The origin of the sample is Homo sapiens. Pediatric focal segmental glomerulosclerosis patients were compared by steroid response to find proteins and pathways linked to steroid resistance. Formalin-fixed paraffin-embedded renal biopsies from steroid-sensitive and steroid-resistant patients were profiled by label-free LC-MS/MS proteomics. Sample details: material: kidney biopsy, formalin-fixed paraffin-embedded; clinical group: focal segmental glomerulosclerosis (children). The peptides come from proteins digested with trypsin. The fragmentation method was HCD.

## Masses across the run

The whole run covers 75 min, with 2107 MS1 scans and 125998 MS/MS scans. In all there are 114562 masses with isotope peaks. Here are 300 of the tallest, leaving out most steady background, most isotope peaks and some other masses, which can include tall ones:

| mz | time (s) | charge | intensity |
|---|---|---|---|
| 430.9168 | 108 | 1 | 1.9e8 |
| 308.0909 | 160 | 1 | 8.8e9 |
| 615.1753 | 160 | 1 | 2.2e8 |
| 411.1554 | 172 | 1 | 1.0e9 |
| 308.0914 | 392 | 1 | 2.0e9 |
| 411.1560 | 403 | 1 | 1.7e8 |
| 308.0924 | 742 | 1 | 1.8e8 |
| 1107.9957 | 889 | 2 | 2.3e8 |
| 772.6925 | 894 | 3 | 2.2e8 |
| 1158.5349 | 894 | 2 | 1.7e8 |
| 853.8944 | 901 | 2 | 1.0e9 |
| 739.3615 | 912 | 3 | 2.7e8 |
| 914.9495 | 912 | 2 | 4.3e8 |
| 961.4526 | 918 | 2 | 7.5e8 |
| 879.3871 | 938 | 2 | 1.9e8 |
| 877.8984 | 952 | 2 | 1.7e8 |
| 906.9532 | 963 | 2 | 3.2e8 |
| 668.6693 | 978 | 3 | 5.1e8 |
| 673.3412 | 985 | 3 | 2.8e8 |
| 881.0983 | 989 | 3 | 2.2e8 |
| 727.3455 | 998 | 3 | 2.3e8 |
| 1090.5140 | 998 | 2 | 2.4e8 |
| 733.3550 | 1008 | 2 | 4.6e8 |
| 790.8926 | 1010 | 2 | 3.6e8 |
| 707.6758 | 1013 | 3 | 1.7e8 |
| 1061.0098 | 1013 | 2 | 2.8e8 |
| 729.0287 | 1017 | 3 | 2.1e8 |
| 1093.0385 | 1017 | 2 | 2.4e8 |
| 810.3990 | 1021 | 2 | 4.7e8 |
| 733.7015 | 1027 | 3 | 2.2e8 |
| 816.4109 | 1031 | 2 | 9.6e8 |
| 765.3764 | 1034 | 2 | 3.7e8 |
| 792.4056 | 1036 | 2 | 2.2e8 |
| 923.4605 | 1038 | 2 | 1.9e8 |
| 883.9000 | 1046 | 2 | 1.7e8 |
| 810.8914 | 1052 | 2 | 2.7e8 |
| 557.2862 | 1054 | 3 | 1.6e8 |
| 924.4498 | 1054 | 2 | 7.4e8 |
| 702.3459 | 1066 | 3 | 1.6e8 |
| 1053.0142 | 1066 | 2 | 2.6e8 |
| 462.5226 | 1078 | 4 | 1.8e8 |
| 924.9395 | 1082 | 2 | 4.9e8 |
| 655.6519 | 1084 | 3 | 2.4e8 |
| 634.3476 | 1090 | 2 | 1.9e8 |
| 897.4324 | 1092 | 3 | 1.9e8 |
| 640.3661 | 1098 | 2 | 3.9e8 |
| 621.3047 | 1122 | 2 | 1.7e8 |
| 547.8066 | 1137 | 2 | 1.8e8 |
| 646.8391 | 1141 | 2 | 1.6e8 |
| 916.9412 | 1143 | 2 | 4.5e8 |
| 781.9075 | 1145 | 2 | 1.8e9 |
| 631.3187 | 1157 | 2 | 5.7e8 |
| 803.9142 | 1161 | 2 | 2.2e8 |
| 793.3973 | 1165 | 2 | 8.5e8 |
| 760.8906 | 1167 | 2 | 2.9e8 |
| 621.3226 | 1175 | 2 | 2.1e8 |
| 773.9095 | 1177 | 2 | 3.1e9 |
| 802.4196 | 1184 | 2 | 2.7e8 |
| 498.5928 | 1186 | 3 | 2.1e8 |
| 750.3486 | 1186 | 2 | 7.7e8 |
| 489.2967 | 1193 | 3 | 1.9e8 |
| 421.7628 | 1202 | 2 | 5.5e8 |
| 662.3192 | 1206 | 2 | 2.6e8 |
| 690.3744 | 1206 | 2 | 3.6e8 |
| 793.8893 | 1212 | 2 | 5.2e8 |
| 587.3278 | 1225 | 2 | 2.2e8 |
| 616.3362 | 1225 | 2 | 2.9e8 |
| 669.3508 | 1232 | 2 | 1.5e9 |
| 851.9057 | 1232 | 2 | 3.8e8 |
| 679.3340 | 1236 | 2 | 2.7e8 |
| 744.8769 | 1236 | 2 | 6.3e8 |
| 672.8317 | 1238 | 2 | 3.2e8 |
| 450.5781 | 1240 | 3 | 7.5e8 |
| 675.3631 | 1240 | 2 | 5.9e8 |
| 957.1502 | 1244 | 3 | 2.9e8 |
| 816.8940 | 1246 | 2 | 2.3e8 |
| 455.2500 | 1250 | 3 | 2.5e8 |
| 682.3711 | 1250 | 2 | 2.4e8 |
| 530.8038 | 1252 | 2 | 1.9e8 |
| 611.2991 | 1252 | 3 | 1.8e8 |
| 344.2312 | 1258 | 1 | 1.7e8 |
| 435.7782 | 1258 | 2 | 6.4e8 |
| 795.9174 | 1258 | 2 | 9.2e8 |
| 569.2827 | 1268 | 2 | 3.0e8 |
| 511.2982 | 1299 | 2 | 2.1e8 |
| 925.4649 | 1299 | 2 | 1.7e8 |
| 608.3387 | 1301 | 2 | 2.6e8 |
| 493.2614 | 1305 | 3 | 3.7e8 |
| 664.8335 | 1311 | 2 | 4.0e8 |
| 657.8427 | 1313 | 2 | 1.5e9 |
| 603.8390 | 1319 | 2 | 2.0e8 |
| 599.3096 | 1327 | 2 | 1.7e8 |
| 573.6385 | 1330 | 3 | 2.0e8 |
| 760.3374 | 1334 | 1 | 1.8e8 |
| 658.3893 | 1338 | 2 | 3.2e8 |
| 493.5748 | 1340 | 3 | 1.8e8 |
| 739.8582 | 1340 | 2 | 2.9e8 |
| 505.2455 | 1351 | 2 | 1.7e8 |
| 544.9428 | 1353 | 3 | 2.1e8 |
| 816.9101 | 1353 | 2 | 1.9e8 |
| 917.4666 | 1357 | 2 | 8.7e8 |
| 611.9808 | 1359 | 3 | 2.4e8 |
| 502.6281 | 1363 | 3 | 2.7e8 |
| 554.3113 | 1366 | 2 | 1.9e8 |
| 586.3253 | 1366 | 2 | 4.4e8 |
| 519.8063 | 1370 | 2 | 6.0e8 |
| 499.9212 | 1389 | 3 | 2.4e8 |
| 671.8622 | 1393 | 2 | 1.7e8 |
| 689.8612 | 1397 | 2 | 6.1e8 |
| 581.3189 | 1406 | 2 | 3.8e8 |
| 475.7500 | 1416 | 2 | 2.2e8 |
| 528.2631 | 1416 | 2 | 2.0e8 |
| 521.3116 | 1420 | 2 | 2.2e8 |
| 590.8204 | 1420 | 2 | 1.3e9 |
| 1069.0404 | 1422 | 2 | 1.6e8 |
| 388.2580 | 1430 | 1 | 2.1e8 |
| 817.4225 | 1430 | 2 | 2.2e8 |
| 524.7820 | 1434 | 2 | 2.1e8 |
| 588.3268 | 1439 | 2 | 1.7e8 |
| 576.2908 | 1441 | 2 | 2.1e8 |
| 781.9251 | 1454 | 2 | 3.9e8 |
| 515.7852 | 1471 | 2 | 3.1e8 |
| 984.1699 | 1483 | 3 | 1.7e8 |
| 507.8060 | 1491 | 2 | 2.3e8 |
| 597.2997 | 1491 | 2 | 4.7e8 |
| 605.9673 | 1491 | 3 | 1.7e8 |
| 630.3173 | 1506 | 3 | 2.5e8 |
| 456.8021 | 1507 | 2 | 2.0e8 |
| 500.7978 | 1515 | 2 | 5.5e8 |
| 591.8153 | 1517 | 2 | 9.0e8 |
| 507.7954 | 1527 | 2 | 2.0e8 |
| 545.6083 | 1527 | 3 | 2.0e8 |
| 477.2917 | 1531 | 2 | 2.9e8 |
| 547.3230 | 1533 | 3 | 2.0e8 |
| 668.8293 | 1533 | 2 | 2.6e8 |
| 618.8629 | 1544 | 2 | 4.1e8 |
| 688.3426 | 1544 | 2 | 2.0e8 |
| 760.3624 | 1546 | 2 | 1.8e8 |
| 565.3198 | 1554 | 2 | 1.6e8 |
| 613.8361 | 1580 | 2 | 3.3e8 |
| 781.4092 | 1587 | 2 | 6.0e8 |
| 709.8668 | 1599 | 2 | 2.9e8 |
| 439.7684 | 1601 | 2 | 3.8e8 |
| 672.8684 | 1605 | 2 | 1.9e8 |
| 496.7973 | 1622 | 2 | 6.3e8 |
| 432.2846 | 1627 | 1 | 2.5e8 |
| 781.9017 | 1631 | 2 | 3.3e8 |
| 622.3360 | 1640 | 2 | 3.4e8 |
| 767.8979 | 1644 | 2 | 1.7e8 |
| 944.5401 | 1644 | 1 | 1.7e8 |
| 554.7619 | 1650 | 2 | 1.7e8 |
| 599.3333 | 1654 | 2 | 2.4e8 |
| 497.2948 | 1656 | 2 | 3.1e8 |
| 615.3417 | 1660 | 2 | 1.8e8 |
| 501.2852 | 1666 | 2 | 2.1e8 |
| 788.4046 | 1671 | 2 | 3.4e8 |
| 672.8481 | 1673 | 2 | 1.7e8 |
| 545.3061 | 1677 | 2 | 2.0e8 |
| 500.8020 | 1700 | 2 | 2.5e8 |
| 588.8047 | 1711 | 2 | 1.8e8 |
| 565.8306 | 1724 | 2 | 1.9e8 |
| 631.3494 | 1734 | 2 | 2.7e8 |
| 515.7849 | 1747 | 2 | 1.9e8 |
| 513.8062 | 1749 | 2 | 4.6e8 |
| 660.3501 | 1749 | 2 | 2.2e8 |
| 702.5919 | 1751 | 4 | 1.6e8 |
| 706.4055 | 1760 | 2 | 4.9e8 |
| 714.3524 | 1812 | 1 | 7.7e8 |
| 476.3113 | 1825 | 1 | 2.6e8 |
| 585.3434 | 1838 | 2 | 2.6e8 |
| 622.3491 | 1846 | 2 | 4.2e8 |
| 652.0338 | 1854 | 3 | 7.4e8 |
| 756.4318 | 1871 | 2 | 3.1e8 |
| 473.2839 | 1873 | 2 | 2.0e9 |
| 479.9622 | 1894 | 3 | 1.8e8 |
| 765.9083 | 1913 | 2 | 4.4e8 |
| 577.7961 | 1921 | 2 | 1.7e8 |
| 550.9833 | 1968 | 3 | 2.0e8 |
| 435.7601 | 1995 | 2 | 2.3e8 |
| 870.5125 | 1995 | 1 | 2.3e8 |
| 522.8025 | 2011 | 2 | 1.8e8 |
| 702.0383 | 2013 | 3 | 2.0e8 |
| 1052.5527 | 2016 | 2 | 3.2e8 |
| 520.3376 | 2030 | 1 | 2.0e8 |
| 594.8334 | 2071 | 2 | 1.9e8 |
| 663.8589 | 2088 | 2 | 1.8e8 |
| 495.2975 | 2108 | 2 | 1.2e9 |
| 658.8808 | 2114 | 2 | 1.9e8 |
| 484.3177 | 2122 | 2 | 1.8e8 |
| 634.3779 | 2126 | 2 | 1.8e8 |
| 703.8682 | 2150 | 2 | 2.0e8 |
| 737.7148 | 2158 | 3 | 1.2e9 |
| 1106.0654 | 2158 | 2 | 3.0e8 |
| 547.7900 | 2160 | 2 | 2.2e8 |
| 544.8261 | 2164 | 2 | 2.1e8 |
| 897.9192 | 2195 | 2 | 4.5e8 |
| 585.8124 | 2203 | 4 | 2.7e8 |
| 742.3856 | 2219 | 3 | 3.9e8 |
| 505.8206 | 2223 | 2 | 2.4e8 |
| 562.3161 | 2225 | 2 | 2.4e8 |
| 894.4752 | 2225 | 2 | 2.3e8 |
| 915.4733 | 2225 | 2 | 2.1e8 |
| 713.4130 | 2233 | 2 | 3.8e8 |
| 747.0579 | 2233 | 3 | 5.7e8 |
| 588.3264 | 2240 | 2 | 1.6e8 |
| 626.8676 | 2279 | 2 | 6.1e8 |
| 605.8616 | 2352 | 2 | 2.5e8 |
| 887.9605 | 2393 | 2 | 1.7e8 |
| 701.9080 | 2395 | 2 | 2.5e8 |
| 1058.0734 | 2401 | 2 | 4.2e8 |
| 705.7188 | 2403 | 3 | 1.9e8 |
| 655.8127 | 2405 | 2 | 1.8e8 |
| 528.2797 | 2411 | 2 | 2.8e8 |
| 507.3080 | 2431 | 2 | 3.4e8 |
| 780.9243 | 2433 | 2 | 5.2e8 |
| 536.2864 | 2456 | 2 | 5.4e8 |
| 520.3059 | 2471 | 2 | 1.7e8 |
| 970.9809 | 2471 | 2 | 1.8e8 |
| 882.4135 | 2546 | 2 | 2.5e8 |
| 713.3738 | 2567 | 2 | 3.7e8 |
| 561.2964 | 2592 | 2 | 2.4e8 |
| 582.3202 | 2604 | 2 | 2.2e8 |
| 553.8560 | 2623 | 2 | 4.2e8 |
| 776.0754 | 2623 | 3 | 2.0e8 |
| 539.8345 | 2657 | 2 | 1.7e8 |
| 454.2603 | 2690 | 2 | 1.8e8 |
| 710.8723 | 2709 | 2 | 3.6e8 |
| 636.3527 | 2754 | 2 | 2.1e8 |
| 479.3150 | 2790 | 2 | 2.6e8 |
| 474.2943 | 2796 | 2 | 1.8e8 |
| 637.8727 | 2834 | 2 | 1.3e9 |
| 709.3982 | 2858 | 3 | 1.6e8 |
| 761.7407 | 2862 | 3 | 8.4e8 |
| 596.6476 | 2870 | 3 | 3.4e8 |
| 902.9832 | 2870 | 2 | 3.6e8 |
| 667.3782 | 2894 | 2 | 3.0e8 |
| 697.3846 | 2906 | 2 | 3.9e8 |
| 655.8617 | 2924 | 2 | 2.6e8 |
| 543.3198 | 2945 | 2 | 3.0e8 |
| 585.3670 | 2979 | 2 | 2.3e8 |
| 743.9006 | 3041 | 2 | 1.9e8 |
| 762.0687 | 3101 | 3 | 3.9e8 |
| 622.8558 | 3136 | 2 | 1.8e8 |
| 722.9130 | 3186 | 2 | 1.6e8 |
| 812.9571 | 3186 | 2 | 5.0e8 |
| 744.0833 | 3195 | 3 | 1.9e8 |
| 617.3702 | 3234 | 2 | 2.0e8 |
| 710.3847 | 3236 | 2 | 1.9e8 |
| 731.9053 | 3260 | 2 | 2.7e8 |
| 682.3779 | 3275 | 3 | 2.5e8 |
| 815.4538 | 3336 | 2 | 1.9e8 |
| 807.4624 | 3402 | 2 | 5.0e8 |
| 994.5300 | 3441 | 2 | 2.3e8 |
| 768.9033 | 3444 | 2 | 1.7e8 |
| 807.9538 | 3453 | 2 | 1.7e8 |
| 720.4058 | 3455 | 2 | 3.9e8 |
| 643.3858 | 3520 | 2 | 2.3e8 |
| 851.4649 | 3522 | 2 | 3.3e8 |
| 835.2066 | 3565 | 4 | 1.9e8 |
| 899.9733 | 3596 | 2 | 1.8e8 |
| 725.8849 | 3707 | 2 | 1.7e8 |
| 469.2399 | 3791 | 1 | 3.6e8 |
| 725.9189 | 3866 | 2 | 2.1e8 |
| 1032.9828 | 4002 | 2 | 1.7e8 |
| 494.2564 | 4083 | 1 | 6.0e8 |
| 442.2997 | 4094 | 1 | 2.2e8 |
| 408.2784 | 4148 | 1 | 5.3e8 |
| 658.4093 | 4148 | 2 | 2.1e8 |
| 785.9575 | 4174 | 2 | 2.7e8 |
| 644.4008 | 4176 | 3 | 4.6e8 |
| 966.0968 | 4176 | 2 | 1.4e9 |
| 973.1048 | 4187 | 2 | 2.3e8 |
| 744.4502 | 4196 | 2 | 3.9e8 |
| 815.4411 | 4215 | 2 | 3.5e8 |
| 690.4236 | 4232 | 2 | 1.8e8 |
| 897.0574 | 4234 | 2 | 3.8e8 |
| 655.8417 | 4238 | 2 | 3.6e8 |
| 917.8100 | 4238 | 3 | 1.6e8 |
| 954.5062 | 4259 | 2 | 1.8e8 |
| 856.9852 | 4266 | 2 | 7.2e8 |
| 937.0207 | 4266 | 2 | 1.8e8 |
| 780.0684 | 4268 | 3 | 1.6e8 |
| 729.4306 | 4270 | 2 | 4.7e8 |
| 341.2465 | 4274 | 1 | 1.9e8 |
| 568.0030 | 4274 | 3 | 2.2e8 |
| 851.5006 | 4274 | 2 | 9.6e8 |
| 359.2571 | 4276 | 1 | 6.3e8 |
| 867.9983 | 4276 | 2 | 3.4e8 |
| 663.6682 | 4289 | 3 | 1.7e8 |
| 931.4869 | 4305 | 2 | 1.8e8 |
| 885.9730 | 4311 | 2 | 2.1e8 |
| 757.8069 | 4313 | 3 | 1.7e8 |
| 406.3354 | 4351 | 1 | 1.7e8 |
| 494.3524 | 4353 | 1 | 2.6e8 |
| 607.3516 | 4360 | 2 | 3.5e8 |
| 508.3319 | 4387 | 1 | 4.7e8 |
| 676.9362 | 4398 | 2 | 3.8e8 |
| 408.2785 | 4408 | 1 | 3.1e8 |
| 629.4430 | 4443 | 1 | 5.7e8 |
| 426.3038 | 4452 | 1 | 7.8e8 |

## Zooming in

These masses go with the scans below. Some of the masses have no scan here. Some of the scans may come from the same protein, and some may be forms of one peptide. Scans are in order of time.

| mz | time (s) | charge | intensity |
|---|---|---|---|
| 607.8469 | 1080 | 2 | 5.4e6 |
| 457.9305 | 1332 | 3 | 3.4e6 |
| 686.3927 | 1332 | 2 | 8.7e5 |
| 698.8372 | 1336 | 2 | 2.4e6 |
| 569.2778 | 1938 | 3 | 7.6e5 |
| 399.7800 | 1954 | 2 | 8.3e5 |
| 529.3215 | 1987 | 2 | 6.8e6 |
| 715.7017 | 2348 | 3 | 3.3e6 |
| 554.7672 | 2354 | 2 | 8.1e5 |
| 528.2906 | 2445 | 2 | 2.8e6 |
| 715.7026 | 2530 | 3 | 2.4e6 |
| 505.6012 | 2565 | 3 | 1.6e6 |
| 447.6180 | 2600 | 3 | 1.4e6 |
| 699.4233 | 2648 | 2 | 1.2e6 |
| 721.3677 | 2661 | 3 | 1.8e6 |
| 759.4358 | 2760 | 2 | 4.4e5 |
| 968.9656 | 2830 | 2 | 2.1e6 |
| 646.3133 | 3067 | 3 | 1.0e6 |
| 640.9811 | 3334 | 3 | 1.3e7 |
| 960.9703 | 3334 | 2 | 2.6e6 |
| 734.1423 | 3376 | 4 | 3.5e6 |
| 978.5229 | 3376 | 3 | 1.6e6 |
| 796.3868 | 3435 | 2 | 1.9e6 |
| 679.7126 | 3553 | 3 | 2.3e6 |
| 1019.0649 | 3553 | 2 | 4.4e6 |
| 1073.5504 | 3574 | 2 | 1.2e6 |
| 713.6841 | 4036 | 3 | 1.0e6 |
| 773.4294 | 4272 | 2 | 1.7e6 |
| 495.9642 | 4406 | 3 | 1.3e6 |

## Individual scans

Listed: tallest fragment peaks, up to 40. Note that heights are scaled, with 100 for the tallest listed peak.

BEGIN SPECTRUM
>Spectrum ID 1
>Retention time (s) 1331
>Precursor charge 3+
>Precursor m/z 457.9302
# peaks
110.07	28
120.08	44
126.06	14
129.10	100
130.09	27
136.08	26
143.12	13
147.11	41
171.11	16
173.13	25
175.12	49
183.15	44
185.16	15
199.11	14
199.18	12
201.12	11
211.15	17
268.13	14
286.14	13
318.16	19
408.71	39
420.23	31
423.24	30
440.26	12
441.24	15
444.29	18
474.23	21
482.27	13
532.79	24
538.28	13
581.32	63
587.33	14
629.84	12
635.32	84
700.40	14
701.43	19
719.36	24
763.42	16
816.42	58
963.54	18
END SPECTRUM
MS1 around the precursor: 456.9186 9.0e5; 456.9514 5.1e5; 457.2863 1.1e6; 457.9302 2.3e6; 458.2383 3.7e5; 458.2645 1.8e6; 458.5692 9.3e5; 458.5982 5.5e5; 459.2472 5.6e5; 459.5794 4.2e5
Annotation: 175.12 is y1, 423.24 is y3, 635.32 is y5, 318.16 is y5++, 763.42 is y6, 963.54 is y8, 482.27 is y8++, 532.79 is y9++, 581.32 is y10++, 629.84 is y11++, 420.23 is y11+++, 211.15 is b2, 183.15 is a2, 171.11 is internal-PT-CO, 173.13 is internal-SL-CO, 199.11 is internal-PT, 201.12 is internal-SL, 268.13 is internal-PTS-H2O, 286.14 is internal-PTS, 120.08 is F immonium
Likeliest peptide: LPPTSLKPDTFR (0.99)

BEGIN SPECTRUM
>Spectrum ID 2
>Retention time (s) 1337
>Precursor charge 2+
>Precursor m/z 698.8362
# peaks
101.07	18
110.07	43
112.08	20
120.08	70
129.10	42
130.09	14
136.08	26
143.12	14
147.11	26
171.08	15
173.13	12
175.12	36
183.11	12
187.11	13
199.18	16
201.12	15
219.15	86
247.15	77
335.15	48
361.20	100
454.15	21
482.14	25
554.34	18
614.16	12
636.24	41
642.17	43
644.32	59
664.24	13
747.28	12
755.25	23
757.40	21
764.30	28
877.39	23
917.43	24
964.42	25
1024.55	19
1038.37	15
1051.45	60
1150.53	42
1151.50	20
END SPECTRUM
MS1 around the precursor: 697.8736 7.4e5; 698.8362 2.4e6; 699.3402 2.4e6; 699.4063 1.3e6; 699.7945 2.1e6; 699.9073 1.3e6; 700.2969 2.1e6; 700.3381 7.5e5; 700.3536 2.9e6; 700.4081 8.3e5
Annotation: 175.12 is y1, 335.15 is y2, 636.24 is y5, 764.30 is y6, 877.39 is y7, 964.42 is y8, 1051.45 is y9, 1150.53 is y10, 247.15 is b2, 747.28 is y6-NH3, 219.15 is a2, 173.13 is internal-SL-CO, 183.11 is internal-SL-H2O, 187.11 is internal-VS, 201.12 is internal-SL, 101.07 is Q immonium, 120.08 is F immonium
Likeliest peptide: FVVSSLQGEDC(cam)R (0.99)

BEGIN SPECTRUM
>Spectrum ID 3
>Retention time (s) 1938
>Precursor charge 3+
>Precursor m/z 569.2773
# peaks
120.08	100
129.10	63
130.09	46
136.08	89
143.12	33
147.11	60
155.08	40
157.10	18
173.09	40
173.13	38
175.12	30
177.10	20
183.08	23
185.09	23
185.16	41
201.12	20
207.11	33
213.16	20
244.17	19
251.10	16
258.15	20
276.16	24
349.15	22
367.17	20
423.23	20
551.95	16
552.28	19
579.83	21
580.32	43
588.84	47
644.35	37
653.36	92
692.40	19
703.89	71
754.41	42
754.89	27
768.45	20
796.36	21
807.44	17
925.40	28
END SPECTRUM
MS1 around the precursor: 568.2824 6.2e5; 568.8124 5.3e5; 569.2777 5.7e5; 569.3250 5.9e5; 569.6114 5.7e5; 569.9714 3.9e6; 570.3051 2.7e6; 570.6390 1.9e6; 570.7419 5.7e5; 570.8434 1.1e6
Annotation: 147.11 is y1, 244.17 is y2, 129.10 is y1-H2O, 130.09 is y1-NH3, 207.11 is a2, 120.08 is F immonium, 136.08 is Y immonium
Likeliest peptide: AYDLFC(cam)GLEQHGAPK (0.60)

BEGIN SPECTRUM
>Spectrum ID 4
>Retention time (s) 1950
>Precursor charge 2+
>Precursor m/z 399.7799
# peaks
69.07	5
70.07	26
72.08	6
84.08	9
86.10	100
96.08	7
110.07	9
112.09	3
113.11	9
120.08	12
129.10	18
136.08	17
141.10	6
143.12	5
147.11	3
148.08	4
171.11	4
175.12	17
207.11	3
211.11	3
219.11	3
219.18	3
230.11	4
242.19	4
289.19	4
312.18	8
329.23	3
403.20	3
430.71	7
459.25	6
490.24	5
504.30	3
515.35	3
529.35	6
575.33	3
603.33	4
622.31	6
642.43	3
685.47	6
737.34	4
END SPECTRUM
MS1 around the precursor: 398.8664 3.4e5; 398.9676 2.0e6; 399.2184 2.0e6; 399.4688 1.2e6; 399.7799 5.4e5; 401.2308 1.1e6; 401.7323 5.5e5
Annotation: 147.11 is y1, 289.19 is y3, 515.35 is y5, 685.47 is y7, 171.11 is b2, 129.10 is y1-H2O, 143.12 is a2, 84.08 is K-NH3 immonium, 86.10 is L/I immonium
Likeliest peptide: IGLLLAAK (0.99)

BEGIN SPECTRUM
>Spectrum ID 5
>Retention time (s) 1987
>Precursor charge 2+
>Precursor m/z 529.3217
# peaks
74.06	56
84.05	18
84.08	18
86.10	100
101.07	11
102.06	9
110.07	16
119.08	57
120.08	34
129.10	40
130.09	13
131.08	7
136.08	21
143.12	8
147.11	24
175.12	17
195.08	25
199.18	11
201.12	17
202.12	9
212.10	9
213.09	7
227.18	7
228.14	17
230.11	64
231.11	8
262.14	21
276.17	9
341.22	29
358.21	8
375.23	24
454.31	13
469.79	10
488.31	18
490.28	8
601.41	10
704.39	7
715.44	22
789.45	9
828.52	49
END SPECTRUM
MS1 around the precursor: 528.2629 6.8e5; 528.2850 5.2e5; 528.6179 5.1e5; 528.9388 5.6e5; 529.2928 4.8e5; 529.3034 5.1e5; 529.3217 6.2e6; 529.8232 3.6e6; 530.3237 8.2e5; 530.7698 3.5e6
Annotation: 147.11 is y1, 262.14 is y2, 375.23 is y3, 488.31 is y4, 715.44 is y6, 828.52 is y7, 230.11 is b2, 129.10 is y1-H2O, 130.09 is y1-NH3, 469.79 is y8-H2O++, 212.10 is b2-H2O, 213.09 is b2-NH3, 74.06 is a1, 202.12 is a2, 199.18 is internal-LL-CO, 227.18 is internal-LL, 228.14 is internal-LN, 341.22 is internal-LNL, 454.31 is internal-LNLL, 84.05 is Q-NH3 immonium, 84.08 is K-NH3 immonium, 86.10 is L/I immonium, 101.07 is Q immonium
Likeliest peptide: TQLNLLLDK (0.99)

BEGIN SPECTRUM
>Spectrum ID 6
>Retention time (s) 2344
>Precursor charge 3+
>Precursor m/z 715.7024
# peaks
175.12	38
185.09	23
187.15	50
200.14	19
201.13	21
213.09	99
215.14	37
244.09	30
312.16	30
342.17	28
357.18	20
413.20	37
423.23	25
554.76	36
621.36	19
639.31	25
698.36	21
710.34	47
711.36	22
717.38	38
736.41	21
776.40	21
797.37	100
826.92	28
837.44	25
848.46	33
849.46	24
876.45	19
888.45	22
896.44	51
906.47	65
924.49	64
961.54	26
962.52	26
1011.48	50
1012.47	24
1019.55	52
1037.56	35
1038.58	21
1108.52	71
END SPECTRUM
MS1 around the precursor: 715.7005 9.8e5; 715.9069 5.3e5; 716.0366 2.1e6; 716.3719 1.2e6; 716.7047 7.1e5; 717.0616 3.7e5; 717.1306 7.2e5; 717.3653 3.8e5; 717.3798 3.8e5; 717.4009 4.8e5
Annotation: 423.23 is y3, 639.31 is y5, 710.34 is y6, 797.37 is y7, 896.44 is y8, 1011.48 is y9, 1108.52 is y10, 554.76 is y10++, 215.14 is b2, 621.36 is b5, 736.41 is b6, 837.44 is b7, 924.49 is b8, 1037.56 is b9, 906.47 is b8-H2O, 1019.55 is b9-H2O, 187.15 is a2, 185.09 is internal-PD-CO, 201.13 is internal-SL, 213.09 is internal-PD, 312.16 is internal-PDV, 413.20 is internal-SLPD
Likeliest peptide: TIVLH(cam)DTSLPDVSATDFEK (0.65); TIVLHD(cam)TSLPDVSATDFEK (0.05)

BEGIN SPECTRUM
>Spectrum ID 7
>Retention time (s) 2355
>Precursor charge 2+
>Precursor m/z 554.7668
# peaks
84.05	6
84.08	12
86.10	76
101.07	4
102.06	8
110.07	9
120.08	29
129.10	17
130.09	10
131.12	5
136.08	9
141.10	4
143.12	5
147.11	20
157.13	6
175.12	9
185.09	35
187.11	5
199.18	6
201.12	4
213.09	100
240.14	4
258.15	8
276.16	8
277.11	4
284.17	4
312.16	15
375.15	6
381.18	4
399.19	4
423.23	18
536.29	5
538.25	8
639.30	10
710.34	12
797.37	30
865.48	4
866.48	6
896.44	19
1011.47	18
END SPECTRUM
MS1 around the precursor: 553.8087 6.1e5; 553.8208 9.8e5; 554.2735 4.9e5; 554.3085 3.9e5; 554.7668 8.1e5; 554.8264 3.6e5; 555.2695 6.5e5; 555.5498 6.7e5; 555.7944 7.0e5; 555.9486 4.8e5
Annotation: 147.11 is y1, 276.16 is y2, 423.23 is y3, 538.25 is y4, 639.30 is y5, 710.34 is y6, 797.37 is y7, 896.44 is y8, 1011.47 is y9, 213.09 is b2, 312.16 is b3, 399.19 is b4, 129.10 is y1-H2O, 130.09 is y1-NH3, 258.15 is y2-H2O, 381.18 is b4-H2O, 185.09 is a2, 187.11 is internal-VS, 84.05 is E-H2O immonium, 84.08 is K-NH3 immonium, 102.06 is E immonium, 120.08 is F immonium
Likeliest peptide: PDVSATDFEK (0.99)

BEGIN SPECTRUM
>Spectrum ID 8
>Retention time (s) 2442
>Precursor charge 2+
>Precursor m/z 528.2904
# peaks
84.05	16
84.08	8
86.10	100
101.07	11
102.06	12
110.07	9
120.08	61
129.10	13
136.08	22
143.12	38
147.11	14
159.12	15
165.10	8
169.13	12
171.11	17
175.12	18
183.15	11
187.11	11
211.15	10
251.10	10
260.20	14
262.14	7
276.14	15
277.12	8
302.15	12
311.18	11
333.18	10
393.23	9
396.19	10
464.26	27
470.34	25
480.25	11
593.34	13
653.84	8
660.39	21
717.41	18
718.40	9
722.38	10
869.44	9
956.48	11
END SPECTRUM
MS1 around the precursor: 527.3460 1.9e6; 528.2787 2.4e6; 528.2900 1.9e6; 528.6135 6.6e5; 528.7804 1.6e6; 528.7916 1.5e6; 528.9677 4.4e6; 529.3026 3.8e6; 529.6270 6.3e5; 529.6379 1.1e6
Annotation: 175.12 is y1, 393.23 is y3, 464.26 is y4, 660.39 is y6, 717.41 is y7, 396.19 is b4, 84.05 is a1, 311.18 is a3, 143.12 is internal-IG-CO, 171.11 is internal-IG, 86.10 is L/I immonium, 101.07 is Q immonium, 120.08 is F immonium
Likeliest peptide: (pyro)-QNIGPVAAFR (0.99)
Another precursor seems to contribute: VSFELFADK (2+, m/z 528.28): 147.11 is y1, 262.14 is y2, 333.18 is y3, 480.25 is y4, 722.38 is y6, 956.48 is y8

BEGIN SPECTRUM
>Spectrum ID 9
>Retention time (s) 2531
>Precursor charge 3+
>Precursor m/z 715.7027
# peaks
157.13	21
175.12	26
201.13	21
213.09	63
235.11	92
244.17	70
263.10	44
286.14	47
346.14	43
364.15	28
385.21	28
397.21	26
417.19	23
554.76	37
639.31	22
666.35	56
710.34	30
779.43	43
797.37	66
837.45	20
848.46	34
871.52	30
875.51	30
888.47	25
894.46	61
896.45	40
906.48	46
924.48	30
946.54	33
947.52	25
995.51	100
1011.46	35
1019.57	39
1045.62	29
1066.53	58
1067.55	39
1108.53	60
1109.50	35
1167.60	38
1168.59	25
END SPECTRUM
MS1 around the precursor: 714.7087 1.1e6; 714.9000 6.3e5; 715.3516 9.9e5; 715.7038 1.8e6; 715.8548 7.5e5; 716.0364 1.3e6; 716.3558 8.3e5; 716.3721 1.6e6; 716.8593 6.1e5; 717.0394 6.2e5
Annotation: 639.31 is y5, 710.34 is y6, 797.37 is y7, 896.45 is y8, 1011.46 is y9, 1108.53 is y10, 554.76 is y10++, 837.45 is b7, 924.48 is b8, 906.48 is b8-H2O, 1019.57 is b9-H2O, 346.14 is internal-TDF-H2O, 364.15 is internal-TDF
Likeliest peptide: TIVLH(cam)DTSLPDVSATDFEK (0.30)

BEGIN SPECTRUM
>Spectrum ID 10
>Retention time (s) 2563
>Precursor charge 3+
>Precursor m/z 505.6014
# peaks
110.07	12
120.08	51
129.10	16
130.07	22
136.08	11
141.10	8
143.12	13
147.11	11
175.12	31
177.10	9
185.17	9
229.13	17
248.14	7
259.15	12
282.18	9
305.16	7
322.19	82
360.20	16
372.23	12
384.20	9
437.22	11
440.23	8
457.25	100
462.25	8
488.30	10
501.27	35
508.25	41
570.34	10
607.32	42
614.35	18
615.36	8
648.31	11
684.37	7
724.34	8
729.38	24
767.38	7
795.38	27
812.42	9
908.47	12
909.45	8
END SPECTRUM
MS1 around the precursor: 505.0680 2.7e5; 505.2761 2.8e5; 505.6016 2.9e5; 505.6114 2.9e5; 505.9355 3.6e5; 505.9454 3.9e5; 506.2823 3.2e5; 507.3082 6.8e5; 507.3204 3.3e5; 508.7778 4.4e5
Annotation: 175.12 is y1, 322.19 is y2, 437.22 is y3, 508.25 is y4, 607.32 is y5, 462.25 is b5, 648.31 is b7, 795.38 is b8, 908.47 is b9, 305.16 is y2-NH3, 141.10 is a2, 110.07 is H immonium, 120.08 is F immonium
Likeliest peptide: APGHVADFLVADFR (0.99)

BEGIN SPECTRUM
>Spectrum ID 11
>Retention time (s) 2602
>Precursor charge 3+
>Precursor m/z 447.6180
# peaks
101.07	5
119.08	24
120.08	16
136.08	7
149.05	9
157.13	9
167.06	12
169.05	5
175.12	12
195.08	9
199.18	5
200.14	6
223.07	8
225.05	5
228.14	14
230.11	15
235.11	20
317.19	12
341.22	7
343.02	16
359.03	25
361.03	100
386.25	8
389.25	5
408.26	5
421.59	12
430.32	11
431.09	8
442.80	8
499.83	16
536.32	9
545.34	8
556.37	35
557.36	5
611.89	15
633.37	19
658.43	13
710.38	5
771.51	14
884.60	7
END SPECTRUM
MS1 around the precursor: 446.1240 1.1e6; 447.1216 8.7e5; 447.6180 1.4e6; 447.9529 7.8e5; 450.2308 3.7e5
Against scan 5, the neutral mass is about 283.20 Da heavier. Recurring here: scan 5's b2. Moved by the same mass: scan 5's y1 to 430.32 (y3 here), y2 to 545.34 (y4 here), y3 to 658.43 (y5 here), y4 to 771.51 (y6 here).
Annotation: 175.12 is y1, 430.32 is y3, 545.34 is y4, 658.43 is y5, 771.51 is y6, 386.25 is y6++, 884.60 is y7, 442.80 is y7++, 499.83 is y8++, 556.37 is y9++, 230.11 is b2, 611.89 is y10-NH3++, 341.22 is internal-LNL, 101.07 is Q immonium
Likeliest peptide: TQLNLLLDK(me)LR (0.85)

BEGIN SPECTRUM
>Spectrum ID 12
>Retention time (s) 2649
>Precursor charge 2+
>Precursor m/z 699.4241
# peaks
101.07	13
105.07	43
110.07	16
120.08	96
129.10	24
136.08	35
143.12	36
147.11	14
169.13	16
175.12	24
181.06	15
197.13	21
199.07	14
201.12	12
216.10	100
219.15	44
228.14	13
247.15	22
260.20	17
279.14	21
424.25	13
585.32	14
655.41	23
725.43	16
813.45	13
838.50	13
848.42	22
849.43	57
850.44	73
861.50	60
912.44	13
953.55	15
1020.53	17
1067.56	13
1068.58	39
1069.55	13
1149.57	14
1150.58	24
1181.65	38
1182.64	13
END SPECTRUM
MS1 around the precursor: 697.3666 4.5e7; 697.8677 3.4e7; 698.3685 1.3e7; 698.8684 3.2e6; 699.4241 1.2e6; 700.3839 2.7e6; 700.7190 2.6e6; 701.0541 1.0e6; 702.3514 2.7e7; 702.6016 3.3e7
Annotation: 175.12 is y1, 861.50 is y9, 197.13 is b2, 424.25 is b4, 169.13 is a2
Likeliest peptide: PVLNLPGPGPALPR (0.55)

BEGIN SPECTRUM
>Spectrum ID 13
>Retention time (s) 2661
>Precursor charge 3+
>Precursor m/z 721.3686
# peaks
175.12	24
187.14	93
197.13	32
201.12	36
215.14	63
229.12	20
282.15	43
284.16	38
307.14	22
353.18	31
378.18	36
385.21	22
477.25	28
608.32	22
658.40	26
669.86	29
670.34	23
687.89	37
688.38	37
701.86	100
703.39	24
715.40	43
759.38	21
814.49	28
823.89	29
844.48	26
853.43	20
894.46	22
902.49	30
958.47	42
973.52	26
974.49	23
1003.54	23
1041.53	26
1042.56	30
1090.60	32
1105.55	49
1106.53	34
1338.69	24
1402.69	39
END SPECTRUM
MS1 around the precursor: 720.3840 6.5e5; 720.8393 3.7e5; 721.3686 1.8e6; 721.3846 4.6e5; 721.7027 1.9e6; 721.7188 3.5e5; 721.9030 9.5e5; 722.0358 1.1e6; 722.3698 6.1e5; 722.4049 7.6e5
Annotation: 958.47 is y8, 1105.55 is y9, 1402.69 is y12, 701.86 is y12++, 759.38 is y13++, 823.89 is y14++, 974.49 is y17++, 215.14 is b2, 669.86 is y12-CH4SO++, 197.13 is b2-H2O, 284.16 is b3-H2O, 385.21 is b4-H2O, 187.14 is a2, 201.12 is internal-SI, 229.12 is internal-VE
Likeliest peptide: ITSTIEDPSIFGHVEEM(ox)LK (0.90)

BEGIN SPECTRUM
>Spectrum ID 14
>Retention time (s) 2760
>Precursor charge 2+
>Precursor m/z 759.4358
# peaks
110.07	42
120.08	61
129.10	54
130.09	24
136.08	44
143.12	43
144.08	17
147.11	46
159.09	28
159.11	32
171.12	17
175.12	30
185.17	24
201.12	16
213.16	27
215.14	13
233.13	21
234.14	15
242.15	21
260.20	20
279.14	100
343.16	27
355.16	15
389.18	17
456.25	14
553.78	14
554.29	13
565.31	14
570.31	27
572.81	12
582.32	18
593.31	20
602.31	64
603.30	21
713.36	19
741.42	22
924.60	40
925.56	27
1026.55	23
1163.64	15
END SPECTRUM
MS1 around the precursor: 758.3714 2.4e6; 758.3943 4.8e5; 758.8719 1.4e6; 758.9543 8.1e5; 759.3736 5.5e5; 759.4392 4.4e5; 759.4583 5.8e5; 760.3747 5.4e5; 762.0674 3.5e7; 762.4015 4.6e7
Annotation: 147.11 is y1, 234.14 is y2, 713.36 is y7, 1026.55 is y10, 1163.64 is y11, 582.32 is y11++, 242.15 is b3, 129.10 is y1-H2O, 130.09 is y1-NH3, 143.12 is a2, 110.07 is H immonium, 120.08 is F immonium
Likeliest peptide: IGAIHSLIFGGFASK (0.90)

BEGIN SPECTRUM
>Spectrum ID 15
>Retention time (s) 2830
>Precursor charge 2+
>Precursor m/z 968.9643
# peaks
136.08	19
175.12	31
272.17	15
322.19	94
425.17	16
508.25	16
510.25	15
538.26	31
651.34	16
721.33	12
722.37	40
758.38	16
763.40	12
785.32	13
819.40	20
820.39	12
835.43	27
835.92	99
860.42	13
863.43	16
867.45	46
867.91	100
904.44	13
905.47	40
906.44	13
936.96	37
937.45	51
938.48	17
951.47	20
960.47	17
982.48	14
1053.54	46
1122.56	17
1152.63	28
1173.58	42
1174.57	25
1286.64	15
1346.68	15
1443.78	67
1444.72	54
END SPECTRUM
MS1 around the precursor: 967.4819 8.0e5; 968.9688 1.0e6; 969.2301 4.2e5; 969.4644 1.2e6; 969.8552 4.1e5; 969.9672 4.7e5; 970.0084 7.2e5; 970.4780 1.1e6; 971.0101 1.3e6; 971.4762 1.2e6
Against scan 10, the neutral mass is about 422.13 Da heavier. The peaks in common include scan 10's y1, y2 and y4.
Annotation: 175.12 is y1, 322.19 is y2, 508.25 is y4, 982.48 is y8, 1053.54 is y9, 1152.63 is y10, 1346.68 is y12, 722.37 is y13++, 785.32 is b8, 936.96 is precursor-CH4SO++, 937.45 is precursor-CH4SO++ iso1
Likeliest peptide: MGSM(ox)APGHVADFLVADFR (0.65); M(ox)GSMAPGHVADFLVADFR (0.20)

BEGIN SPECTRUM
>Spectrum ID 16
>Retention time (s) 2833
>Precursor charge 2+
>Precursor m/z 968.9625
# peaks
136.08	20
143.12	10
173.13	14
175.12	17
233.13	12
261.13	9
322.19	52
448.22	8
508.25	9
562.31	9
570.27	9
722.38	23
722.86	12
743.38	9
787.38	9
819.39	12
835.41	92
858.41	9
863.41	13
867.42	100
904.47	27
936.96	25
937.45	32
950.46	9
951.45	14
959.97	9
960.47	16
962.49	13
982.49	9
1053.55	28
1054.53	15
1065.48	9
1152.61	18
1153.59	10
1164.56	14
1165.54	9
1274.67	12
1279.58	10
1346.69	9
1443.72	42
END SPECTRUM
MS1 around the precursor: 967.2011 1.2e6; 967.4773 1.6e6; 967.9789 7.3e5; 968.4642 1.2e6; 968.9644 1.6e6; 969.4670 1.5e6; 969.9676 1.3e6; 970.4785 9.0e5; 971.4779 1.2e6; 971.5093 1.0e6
Annotation: 175.12 is y1, 322.19 is y2, 508.25 is y4, 982.49 is y8, 1053.55 is y9, 1152.61 is y10, 1346.69 is y12, 1443.72 is y13, 722.38 is y13++, 936.96 is precursor-CH4SO++, 959.97 is precursor-H2O++, 937.45 is precursor-CH4SO++ iso1, 960.47 is precursor-H2O++ iso1
Likeliest peptide: MGSM(ox)APGHVADFLVADFR (0.45); M(ox)GSMAPGHVADFLVADFR (0.45)

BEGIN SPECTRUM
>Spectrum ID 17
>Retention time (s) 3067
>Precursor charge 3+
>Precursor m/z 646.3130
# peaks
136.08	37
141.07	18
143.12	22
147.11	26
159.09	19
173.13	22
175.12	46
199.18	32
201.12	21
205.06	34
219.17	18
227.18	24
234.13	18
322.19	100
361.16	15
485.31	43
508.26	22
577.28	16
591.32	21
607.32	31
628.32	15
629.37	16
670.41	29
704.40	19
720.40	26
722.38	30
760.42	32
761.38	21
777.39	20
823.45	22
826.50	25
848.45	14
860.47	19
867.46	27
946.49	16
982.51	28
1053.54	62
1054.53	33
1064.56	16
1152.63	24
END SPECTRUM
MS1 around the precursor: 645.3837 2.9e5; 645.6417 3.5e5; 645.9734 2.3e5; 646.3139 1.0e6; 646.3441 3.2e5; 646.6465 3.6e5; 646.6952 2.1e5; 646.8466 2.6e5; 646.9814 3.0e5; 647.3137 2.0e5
Relative to scan 10, this peptide measures about 422.13 Da heavier. The peaks in common include scan 10's y1, y2, y4 and y5.
Annotation: 175.12 is y1, 322.19 is y2, 508.26 is y4, 607.32 is y5, 720.40 is y6, 867.46 is y7, 982.51 is y8, 1053.54 is y9, 1152.63 is y10, 722.38 is y13++, 205.06 is b2, 141.07 is b2-CH4SO
Likeliest peptide: M(ox)GSMAPGHVADFLVADFR (0.70); MGSM(ox)APGHVADFLVADFR (0.20)

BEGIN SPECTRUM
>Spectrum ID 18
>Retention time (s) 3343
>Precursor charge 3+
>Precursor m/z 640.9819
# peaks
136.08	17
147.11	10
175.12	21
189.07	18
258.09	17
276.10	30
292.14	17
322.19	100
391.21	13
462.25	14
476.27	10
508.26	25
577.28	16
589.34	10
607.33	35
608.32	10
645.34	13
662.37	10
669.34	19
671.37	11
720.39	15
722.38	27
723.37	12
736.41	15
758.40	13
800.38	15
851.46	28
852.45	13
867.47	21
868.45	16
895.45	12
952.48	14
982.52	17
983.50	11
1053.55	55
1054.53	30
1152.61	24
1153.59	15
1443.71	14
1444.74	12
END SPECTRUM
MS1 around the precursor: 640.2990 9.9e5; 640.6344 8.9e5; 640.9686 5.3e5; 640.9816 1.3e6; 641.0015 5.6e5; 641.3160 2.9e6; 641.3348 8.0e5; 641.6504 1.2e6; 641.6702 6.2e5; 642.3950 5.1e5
Compared with scan 10, this peptide measures about 406.14 Da heavier. The peaks in common include scan 10's y1, y2, y4 and y5.
Annotation: 175.12 is y1, 322.19 is y2, 508.26 is y4, 607.33 is y5, 720.39 is y6, 867.47 is y7, 982.52 is y8, 1053.55 is y9, 1152.61 is y10, 645.34 is y11++, 722.38 is y13++, 895.45 is y17++, 189.07 is b2, 276.10 is b3, 800.38 is b16++, 258.09 is b3-H2O, 292.14 is internal-PGH, 391.21 is internal-PGHV, 462.25 is internal-PGHVA, 577.28 is internal-PGHVAD
Likeliest peptide: MGSMAPGHVADFLVADFR (0.99)

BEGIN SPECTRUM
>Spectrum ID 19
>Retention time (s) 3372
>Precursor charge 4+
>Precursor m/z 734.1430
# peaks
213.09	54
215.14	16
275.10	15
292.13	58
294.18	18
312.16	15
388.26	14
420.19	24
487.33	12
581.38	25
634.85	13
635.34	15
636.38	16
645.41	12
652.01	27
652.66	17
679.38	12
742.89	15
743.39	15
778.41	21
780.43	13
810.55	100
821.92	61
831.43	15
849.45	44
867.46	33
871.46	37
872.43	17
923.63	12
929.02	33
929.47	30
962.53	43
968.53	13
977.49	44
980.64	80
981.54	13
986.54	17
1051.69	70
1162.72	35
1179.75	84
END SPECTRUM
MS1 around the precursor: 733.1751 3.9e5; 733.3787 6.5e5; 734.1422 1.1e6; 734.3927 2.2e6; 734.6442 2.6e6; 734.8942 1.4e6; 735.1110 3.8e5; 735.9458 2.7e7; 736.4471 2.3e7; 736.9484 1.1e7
Annotation: 294.18 is y2, 636.38 is y5, 634.85 is y10++, 742.89 is y12++, 778.41 is y13++, 821.92 is y14++, 871.46 is y15++, 977.49 is y17++, 652.01 is y17+++, 215.14 is b2, 679.38 is b6, 780.43 is b7, 867.46 is b8, 849.45 is b8-H2O, 962.53 is b9-H2O, 312.16 is internal-PDV
Likeliest peptide: TIVLHDTSLPDVSATDFEK(me)VDLTQFK (0.25); TIVLHDTSLPDVSATDFE(me)KVDLTQFK (0.10); TIVLHDTSLPDVSATDFEKVD(me)LTQFK (0.05)

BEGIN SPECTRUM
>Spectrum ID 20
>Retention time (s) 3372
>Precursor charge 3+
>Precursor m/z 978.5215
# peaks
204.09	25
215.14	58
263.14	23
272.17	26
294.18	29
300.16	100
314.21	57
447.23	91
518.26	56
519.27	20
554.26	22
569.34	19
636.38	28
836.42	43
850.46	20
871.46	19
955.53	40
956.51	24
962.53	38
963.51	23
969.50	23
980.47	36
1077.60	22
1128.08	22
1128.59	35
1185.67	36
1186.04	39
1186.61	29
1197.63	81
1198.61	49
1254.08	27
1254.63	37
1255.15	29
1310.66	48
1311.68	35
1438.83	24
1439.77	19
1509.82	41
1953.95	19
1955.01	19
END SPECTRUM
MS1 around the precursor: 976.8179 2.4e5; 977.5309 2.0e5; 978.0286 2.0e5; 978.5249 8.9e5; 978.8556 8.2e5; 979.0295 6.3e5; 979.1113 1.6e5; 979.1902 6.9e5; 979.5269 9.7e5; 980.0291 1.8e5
Annotation: 294.18 is y2, 636.38 is y5, 850.46 is y7, 871.46 is y15++, 1953.95 is y17, 1128.08 is y20++, 1310.66 is y23++, 215.14 is b2, 314.21 is b3, 1077.60 is b10, 962.53 is b9-H2O, 1197.63 is b22-NH3++, 1311.68 is b24-H2O++, 1128.59 is y20++ iso1
Likeliest peptide: TIVLHDTSLPDVSATDFEK(me)VDLTQFK (0.20); TIVLHDTSLPDVSATDFE(me)KVDLTQFK (0.10); TIVLHDTSLPDVSATD(me)FEKVDLTQFK (0.05)

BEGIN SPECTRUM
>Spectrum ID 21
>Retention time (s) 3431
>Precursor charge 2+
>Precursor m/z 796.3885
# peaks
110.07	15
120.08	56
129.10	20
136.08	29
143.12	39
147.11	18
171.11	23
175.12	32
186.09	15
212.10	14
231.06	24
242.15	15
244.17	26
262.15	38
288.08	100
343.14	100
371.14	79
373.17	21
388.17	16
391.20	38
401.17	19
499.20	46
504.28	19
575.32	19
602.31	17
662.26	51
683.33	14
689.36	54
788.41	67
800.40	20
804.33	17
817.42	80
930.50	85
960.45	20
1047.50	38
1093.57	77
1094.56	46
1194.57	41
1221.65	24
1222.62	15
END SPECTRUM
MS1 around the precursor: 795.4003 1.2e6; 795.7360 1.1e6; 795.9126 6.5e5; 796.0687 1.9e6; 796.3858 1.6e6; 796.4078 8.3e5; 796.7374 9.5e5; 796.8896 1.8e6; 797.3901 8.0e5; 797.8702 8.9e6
Annotation: 175.12 is y1, 262.15 is y2, 391.20 is y3, 504.28 is y4, 575.32 is y5, 689.36 is y6, 817.42 is y7, 930.50 is y8, 1093.57 is y9, 388.17 is b4, 499.20 is b5, 662.26 is b6, 800.40 is y7-NH3, 136.08 is Y immonium
Likeliest peptide: C(cam)GGIQ(-nh3)YLQNAIESR (0.45)

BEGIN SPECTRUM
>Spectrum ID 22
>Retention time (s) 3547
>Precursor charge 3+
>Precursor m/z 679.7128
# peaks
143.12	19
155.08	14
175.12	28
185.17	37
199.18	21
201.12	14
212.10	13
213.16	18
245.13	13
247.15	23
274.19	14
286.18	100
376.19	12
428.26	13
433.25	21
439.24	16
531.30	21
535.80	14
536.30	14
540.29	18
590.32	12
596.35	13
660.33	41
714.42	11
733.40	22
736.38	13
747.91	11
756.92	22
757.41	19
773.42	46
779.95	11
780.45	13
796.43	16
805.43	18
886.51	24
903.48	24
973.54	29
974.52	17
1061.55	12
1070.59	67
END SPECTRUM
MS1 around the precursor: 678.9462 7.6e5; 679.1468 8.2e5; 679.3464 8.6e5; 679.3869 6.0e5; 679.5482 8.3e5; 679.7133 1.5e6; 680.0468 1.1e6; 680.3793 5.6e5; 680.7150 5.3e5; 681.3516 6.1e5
Annotation: 175.12 is y1, 274.19 is y2, 531.30 is y4, 660.33 is y5, 773.42 is y6, 886.51 is y7, 973.54 is y8, 1070.59 is y9, 535.80 is y9++, 756.92 is y13++, 805.43 is y14++, 213.16 is b2, 747.91 is y13-H2O++, 796.43 is y14-H2O++, 185.17 is a2, 201.12 is internal-SL, 245.13 is internal-PF, 439.24 is internal-PPPF, 536.30 is y9++ iso1
Likeliest peptide: VLGSAPPPFTPSLLEQEVR (0.99)

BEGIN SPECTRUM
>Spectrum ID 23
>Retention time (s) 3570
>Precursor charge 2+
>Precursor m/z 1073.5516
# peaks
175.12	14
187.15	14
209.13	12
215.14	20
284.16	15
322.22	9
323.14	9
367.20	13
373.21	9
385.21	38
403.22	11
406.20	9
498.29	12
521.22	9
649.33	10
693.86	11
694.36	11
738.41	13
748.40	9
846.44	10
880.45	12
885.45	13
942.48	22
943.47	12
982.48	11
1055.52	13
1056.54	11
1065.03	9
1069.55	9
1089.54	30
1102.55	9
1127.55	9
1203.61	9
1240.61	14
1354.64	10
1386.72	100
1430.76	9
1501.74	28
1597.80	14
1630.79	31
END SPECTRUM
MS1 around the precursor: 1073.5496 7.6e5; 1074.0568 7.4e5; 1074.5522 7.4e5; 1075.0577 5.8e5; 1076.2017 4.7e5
Against scan 13, the neutral mass is about 16.00 Da lighter. The peaks in common include scan 13's b2. Shifted by that mass, divided by the ion's charge: that scan's y8 to 942.48, y9 to 1089.54, y12 to 1386.72, y12++ to 693.86.
Annotation: 649.33 is y5, 748.40 is y6, 942.48 is y8, 1089.54 is y9, 1386.72 is y12, 693.86 is y12++, 1501.74 is y13, 1630.79 is y14, 215.14 is b2, 403.22 is b4, 284.16 is b3-H2O, 385.21 is b4-H2O, 498.29 is b5-H2O, 187.15 is a2, 1065.03 is precursor-NH3++, 694.36 is y12++ iso1
Likeliest peptide: ITSTIEDPSIFGHVEEMLK (0.99)

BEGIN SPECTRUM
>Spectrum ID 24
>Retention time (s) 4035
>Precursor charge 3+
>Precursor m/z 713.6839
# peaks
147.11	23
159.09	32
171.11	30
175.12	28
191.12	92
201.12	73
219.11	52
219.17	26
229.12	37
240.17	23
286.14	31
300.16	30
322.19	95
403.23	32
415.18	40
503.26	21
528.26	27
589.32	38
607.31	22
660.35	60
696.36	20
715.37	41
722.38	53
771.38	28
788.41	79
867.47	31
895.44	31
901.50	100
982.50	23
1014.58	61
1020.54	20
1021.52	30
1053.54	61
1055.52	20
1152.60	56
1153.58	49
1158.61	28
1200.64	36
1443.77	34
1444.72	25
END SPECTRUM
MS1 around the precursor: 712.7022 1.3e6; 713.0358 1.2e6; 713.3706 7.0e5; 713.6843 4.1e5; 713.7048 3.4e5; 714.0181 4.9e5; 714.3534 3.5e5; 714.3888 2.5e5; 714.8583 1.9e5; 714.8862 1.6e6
Compared with scan 18, this peptide measures about 218.11 Da heavier. The peaks in common include that scan's y1, y2, y5, y7, y9, y10, y13++ and y17++.
Annotation: 175.12 is y1, 322.19 is y2, 607.31 is y5, 867.47 is y7, 982.50 is y8, 1053.54 is y9, 1152.60 is y10, 722.38 is y13++, 895.44 is y17++, 219.11 is b2, 589.32 is y5-H2O, 191.12 is a2, 286.14 is internal-VAD
Likeliest peptide: AFMGSMAPGHVADFLVADFR (0.99)

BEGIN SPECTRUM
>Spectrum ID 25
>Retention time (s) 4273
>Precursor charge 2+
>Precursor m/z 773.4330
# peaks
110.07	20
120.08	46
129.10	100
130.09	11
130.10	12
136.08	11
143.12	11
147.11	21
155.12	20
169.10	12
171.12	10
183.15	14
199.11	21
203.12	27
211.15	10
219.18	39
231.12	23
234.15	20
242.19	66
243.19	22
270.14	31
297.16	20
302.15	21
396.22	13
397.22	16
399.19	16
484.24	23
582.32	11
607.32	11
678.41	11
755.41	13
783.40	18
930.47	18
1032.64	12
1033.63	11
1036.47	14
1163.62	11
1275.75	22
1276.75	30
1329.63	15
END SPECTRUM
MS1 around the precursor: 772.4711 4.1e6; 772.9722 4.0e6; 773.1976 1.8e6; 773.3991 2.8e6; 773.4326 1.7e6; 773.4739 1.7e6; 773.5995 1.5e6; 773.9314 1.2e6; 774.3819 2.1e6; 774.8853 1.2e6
Annotation: 147.11 is y1, 234.15 is y2, 1163.62 is y11, 582.32 is y11++, 199.11 is b2, 607.32 is b6, 129.10 is y1-H2O, 130.09 is y1-NH3, 171.12 is a2, 110.07 is H immonium, 120.08 is F immonium
Likeliest peptide: (fo)-IGAIHSLIFGGFASK (0.35)

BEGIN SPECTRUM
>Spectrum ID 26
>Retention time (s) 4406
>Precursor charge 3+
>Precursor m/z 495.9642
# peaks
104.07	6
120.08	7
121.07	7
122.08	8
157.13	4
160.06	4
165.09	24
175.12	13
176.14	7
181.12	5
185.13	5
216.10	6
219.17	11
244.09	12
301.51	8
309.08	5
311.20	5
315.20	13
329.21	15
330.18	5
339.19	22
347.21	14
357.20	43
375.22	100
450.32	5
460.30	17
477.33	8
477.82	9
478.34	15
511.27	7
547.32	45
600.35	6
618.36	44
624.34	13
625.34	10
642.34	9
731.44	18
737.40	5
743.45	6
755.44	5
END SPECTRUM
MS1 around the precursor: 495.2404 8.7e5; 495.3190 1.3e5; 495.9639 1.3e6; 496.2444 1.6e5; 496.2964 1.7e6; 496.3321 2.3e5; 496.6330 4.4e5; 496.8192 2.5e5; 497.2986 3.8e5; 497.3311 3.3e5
Annotation: 175.12 is y1, 347.21 is y3, 547.32 is y5, 618.36 is y6, 731.44 is y7, 244.09 is b2, 642.34 is b6, 755.44 is b7, 330.18 is y3-NH3, 600.35 is y6-H2O, 624.34 is b6-H2O, 737.40 is b7-H2O, 216.10 is a2
Likeliest peptide: NEILTAILASLTAR (0.99)

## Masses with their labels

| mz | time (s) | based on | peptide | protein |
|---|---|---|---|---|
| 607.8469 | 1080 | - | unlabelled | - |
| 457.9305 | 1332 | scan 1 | LPPTSLKPDTFR | COMMD5 |
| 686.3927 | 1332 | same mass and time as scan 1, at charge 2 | LPPTSLKPDTFR | COMMD5 |
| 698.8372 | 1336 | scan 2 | FVVSSLQGEDC(cam)R | COMMD5 |
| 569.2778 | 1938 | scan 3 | AYDLFC(cam)GLEQHGAPK (uncertain) | SLC5A1, if the peptide is right |
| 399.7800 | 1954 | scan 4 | IGLLLAAK | OMA1 |
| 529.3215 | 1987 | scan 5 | TQLNLLLDK | MYO6 |
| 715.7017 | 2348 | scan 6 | TIVLH(cam)DTSLPDVSATDFEK (uncertain) | KHK, if the peptide is right |
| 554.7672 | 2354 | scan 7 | PDVSATDFEK | KHK |
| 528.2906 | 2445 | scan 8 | (pyro)-QNIGPVAAFR | ACSS3 |
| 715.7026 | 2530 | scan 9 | TIVLH(cam)DTSLPDVSATDFEK (only a guess) | KHK, if the peptide is right |
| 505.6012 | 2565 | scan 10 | APGHVADFLVADFR | KHK |
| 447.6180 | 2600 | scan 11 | TQLNLLLDK(me)LR | MYO6 |
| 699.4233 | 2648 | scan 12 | PVLNLPGPGPALPR (uncertain) | MISP3, if the peptide is right |
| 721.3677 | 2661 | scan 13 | ITSTIEDPSIFGHVEEM(ox)LK | ACSS3 |
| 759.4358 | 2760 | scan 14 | IGAIHSLIFGGFASK | ACSS3 |
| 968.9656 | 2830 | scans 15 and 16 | MGSM(ox)APGHVADFLVADFR (site uncertain) | KHK |
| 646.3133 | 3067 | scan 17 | M(ox)GSMAPGHVADFLVADFR (site uncertain) | KHK |
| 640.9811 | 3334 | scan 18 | MGSMAPGHVADFLVADFR | KHK |
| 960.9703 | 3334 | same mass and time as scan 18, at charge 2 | MGSMAPGHVADFLVADFR | KHK |
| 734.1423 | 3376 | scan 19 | TIVLHDTSLPDVSATDFEK(me)VDLTQFK (only a guess) | KHK, if the peptide is right |
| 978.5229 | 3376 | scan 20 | TIVLHDTSLPDVSATDFEK(me)VDLTQFK (only a guess) | KHK, if the peptide is right |
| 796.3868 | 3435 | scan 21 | C(cam)GGIQ(-nh3)YLQNAIESR (only a guess) | MYO6, if the peptide is right |
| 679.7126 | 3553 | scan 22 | VLGSAPPPFTPSLLEQEVR | MISP3 |
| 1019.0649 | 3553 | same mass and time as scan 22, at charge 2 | VLGSAPPPFTPSLLEQEVR | MISP3 |
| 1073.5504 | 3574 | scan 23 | ITSTIEDPSIFGHVEEMLK | ACSS3 |
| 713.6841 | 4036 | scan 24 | AFMGSMAPGHVADFLVADFR | KHK |
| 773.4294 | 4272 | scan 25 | (fo)-IGAIHSLIFGGFASK (only a guess) | ACSS3, if the peptide is right |
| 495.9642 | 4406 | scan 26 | NEILTAILASLTAR | FTO |

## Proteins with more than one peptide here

- Scans 1 and 2: 2 peptides of COMM domain-containing protein 5 (COMMD5, Q9GZQ3). These scans cover residues 54-65 and 99-110 of its 224 residues.
- Scans 5 and 11: 2 peptides of Unconventional myosin-VI (MYO6, Q9UM54). These scans cover residues 649-659 of its 1294 residues. Scan 21 may belong here too.
- Scans 7, 10, 15, 16, 17, 18 and 24: 4 peptides of Ketohexokinase (KHK, P50053). These scans cover residues 58-77 and 118-127 of its 298 residues. Scans 6, 9, 19 and 20 may belong here too.
- Scans 8, 13, 14 and 23: 3 peptides of Acyl-CoA synthetase short-chain family member 3, mitochondrial (ACSS3, Q9H6R3). These scans cover residues 191-205, 625-634 and 666-684 of its 686 residues. Scan 25 may belong here too.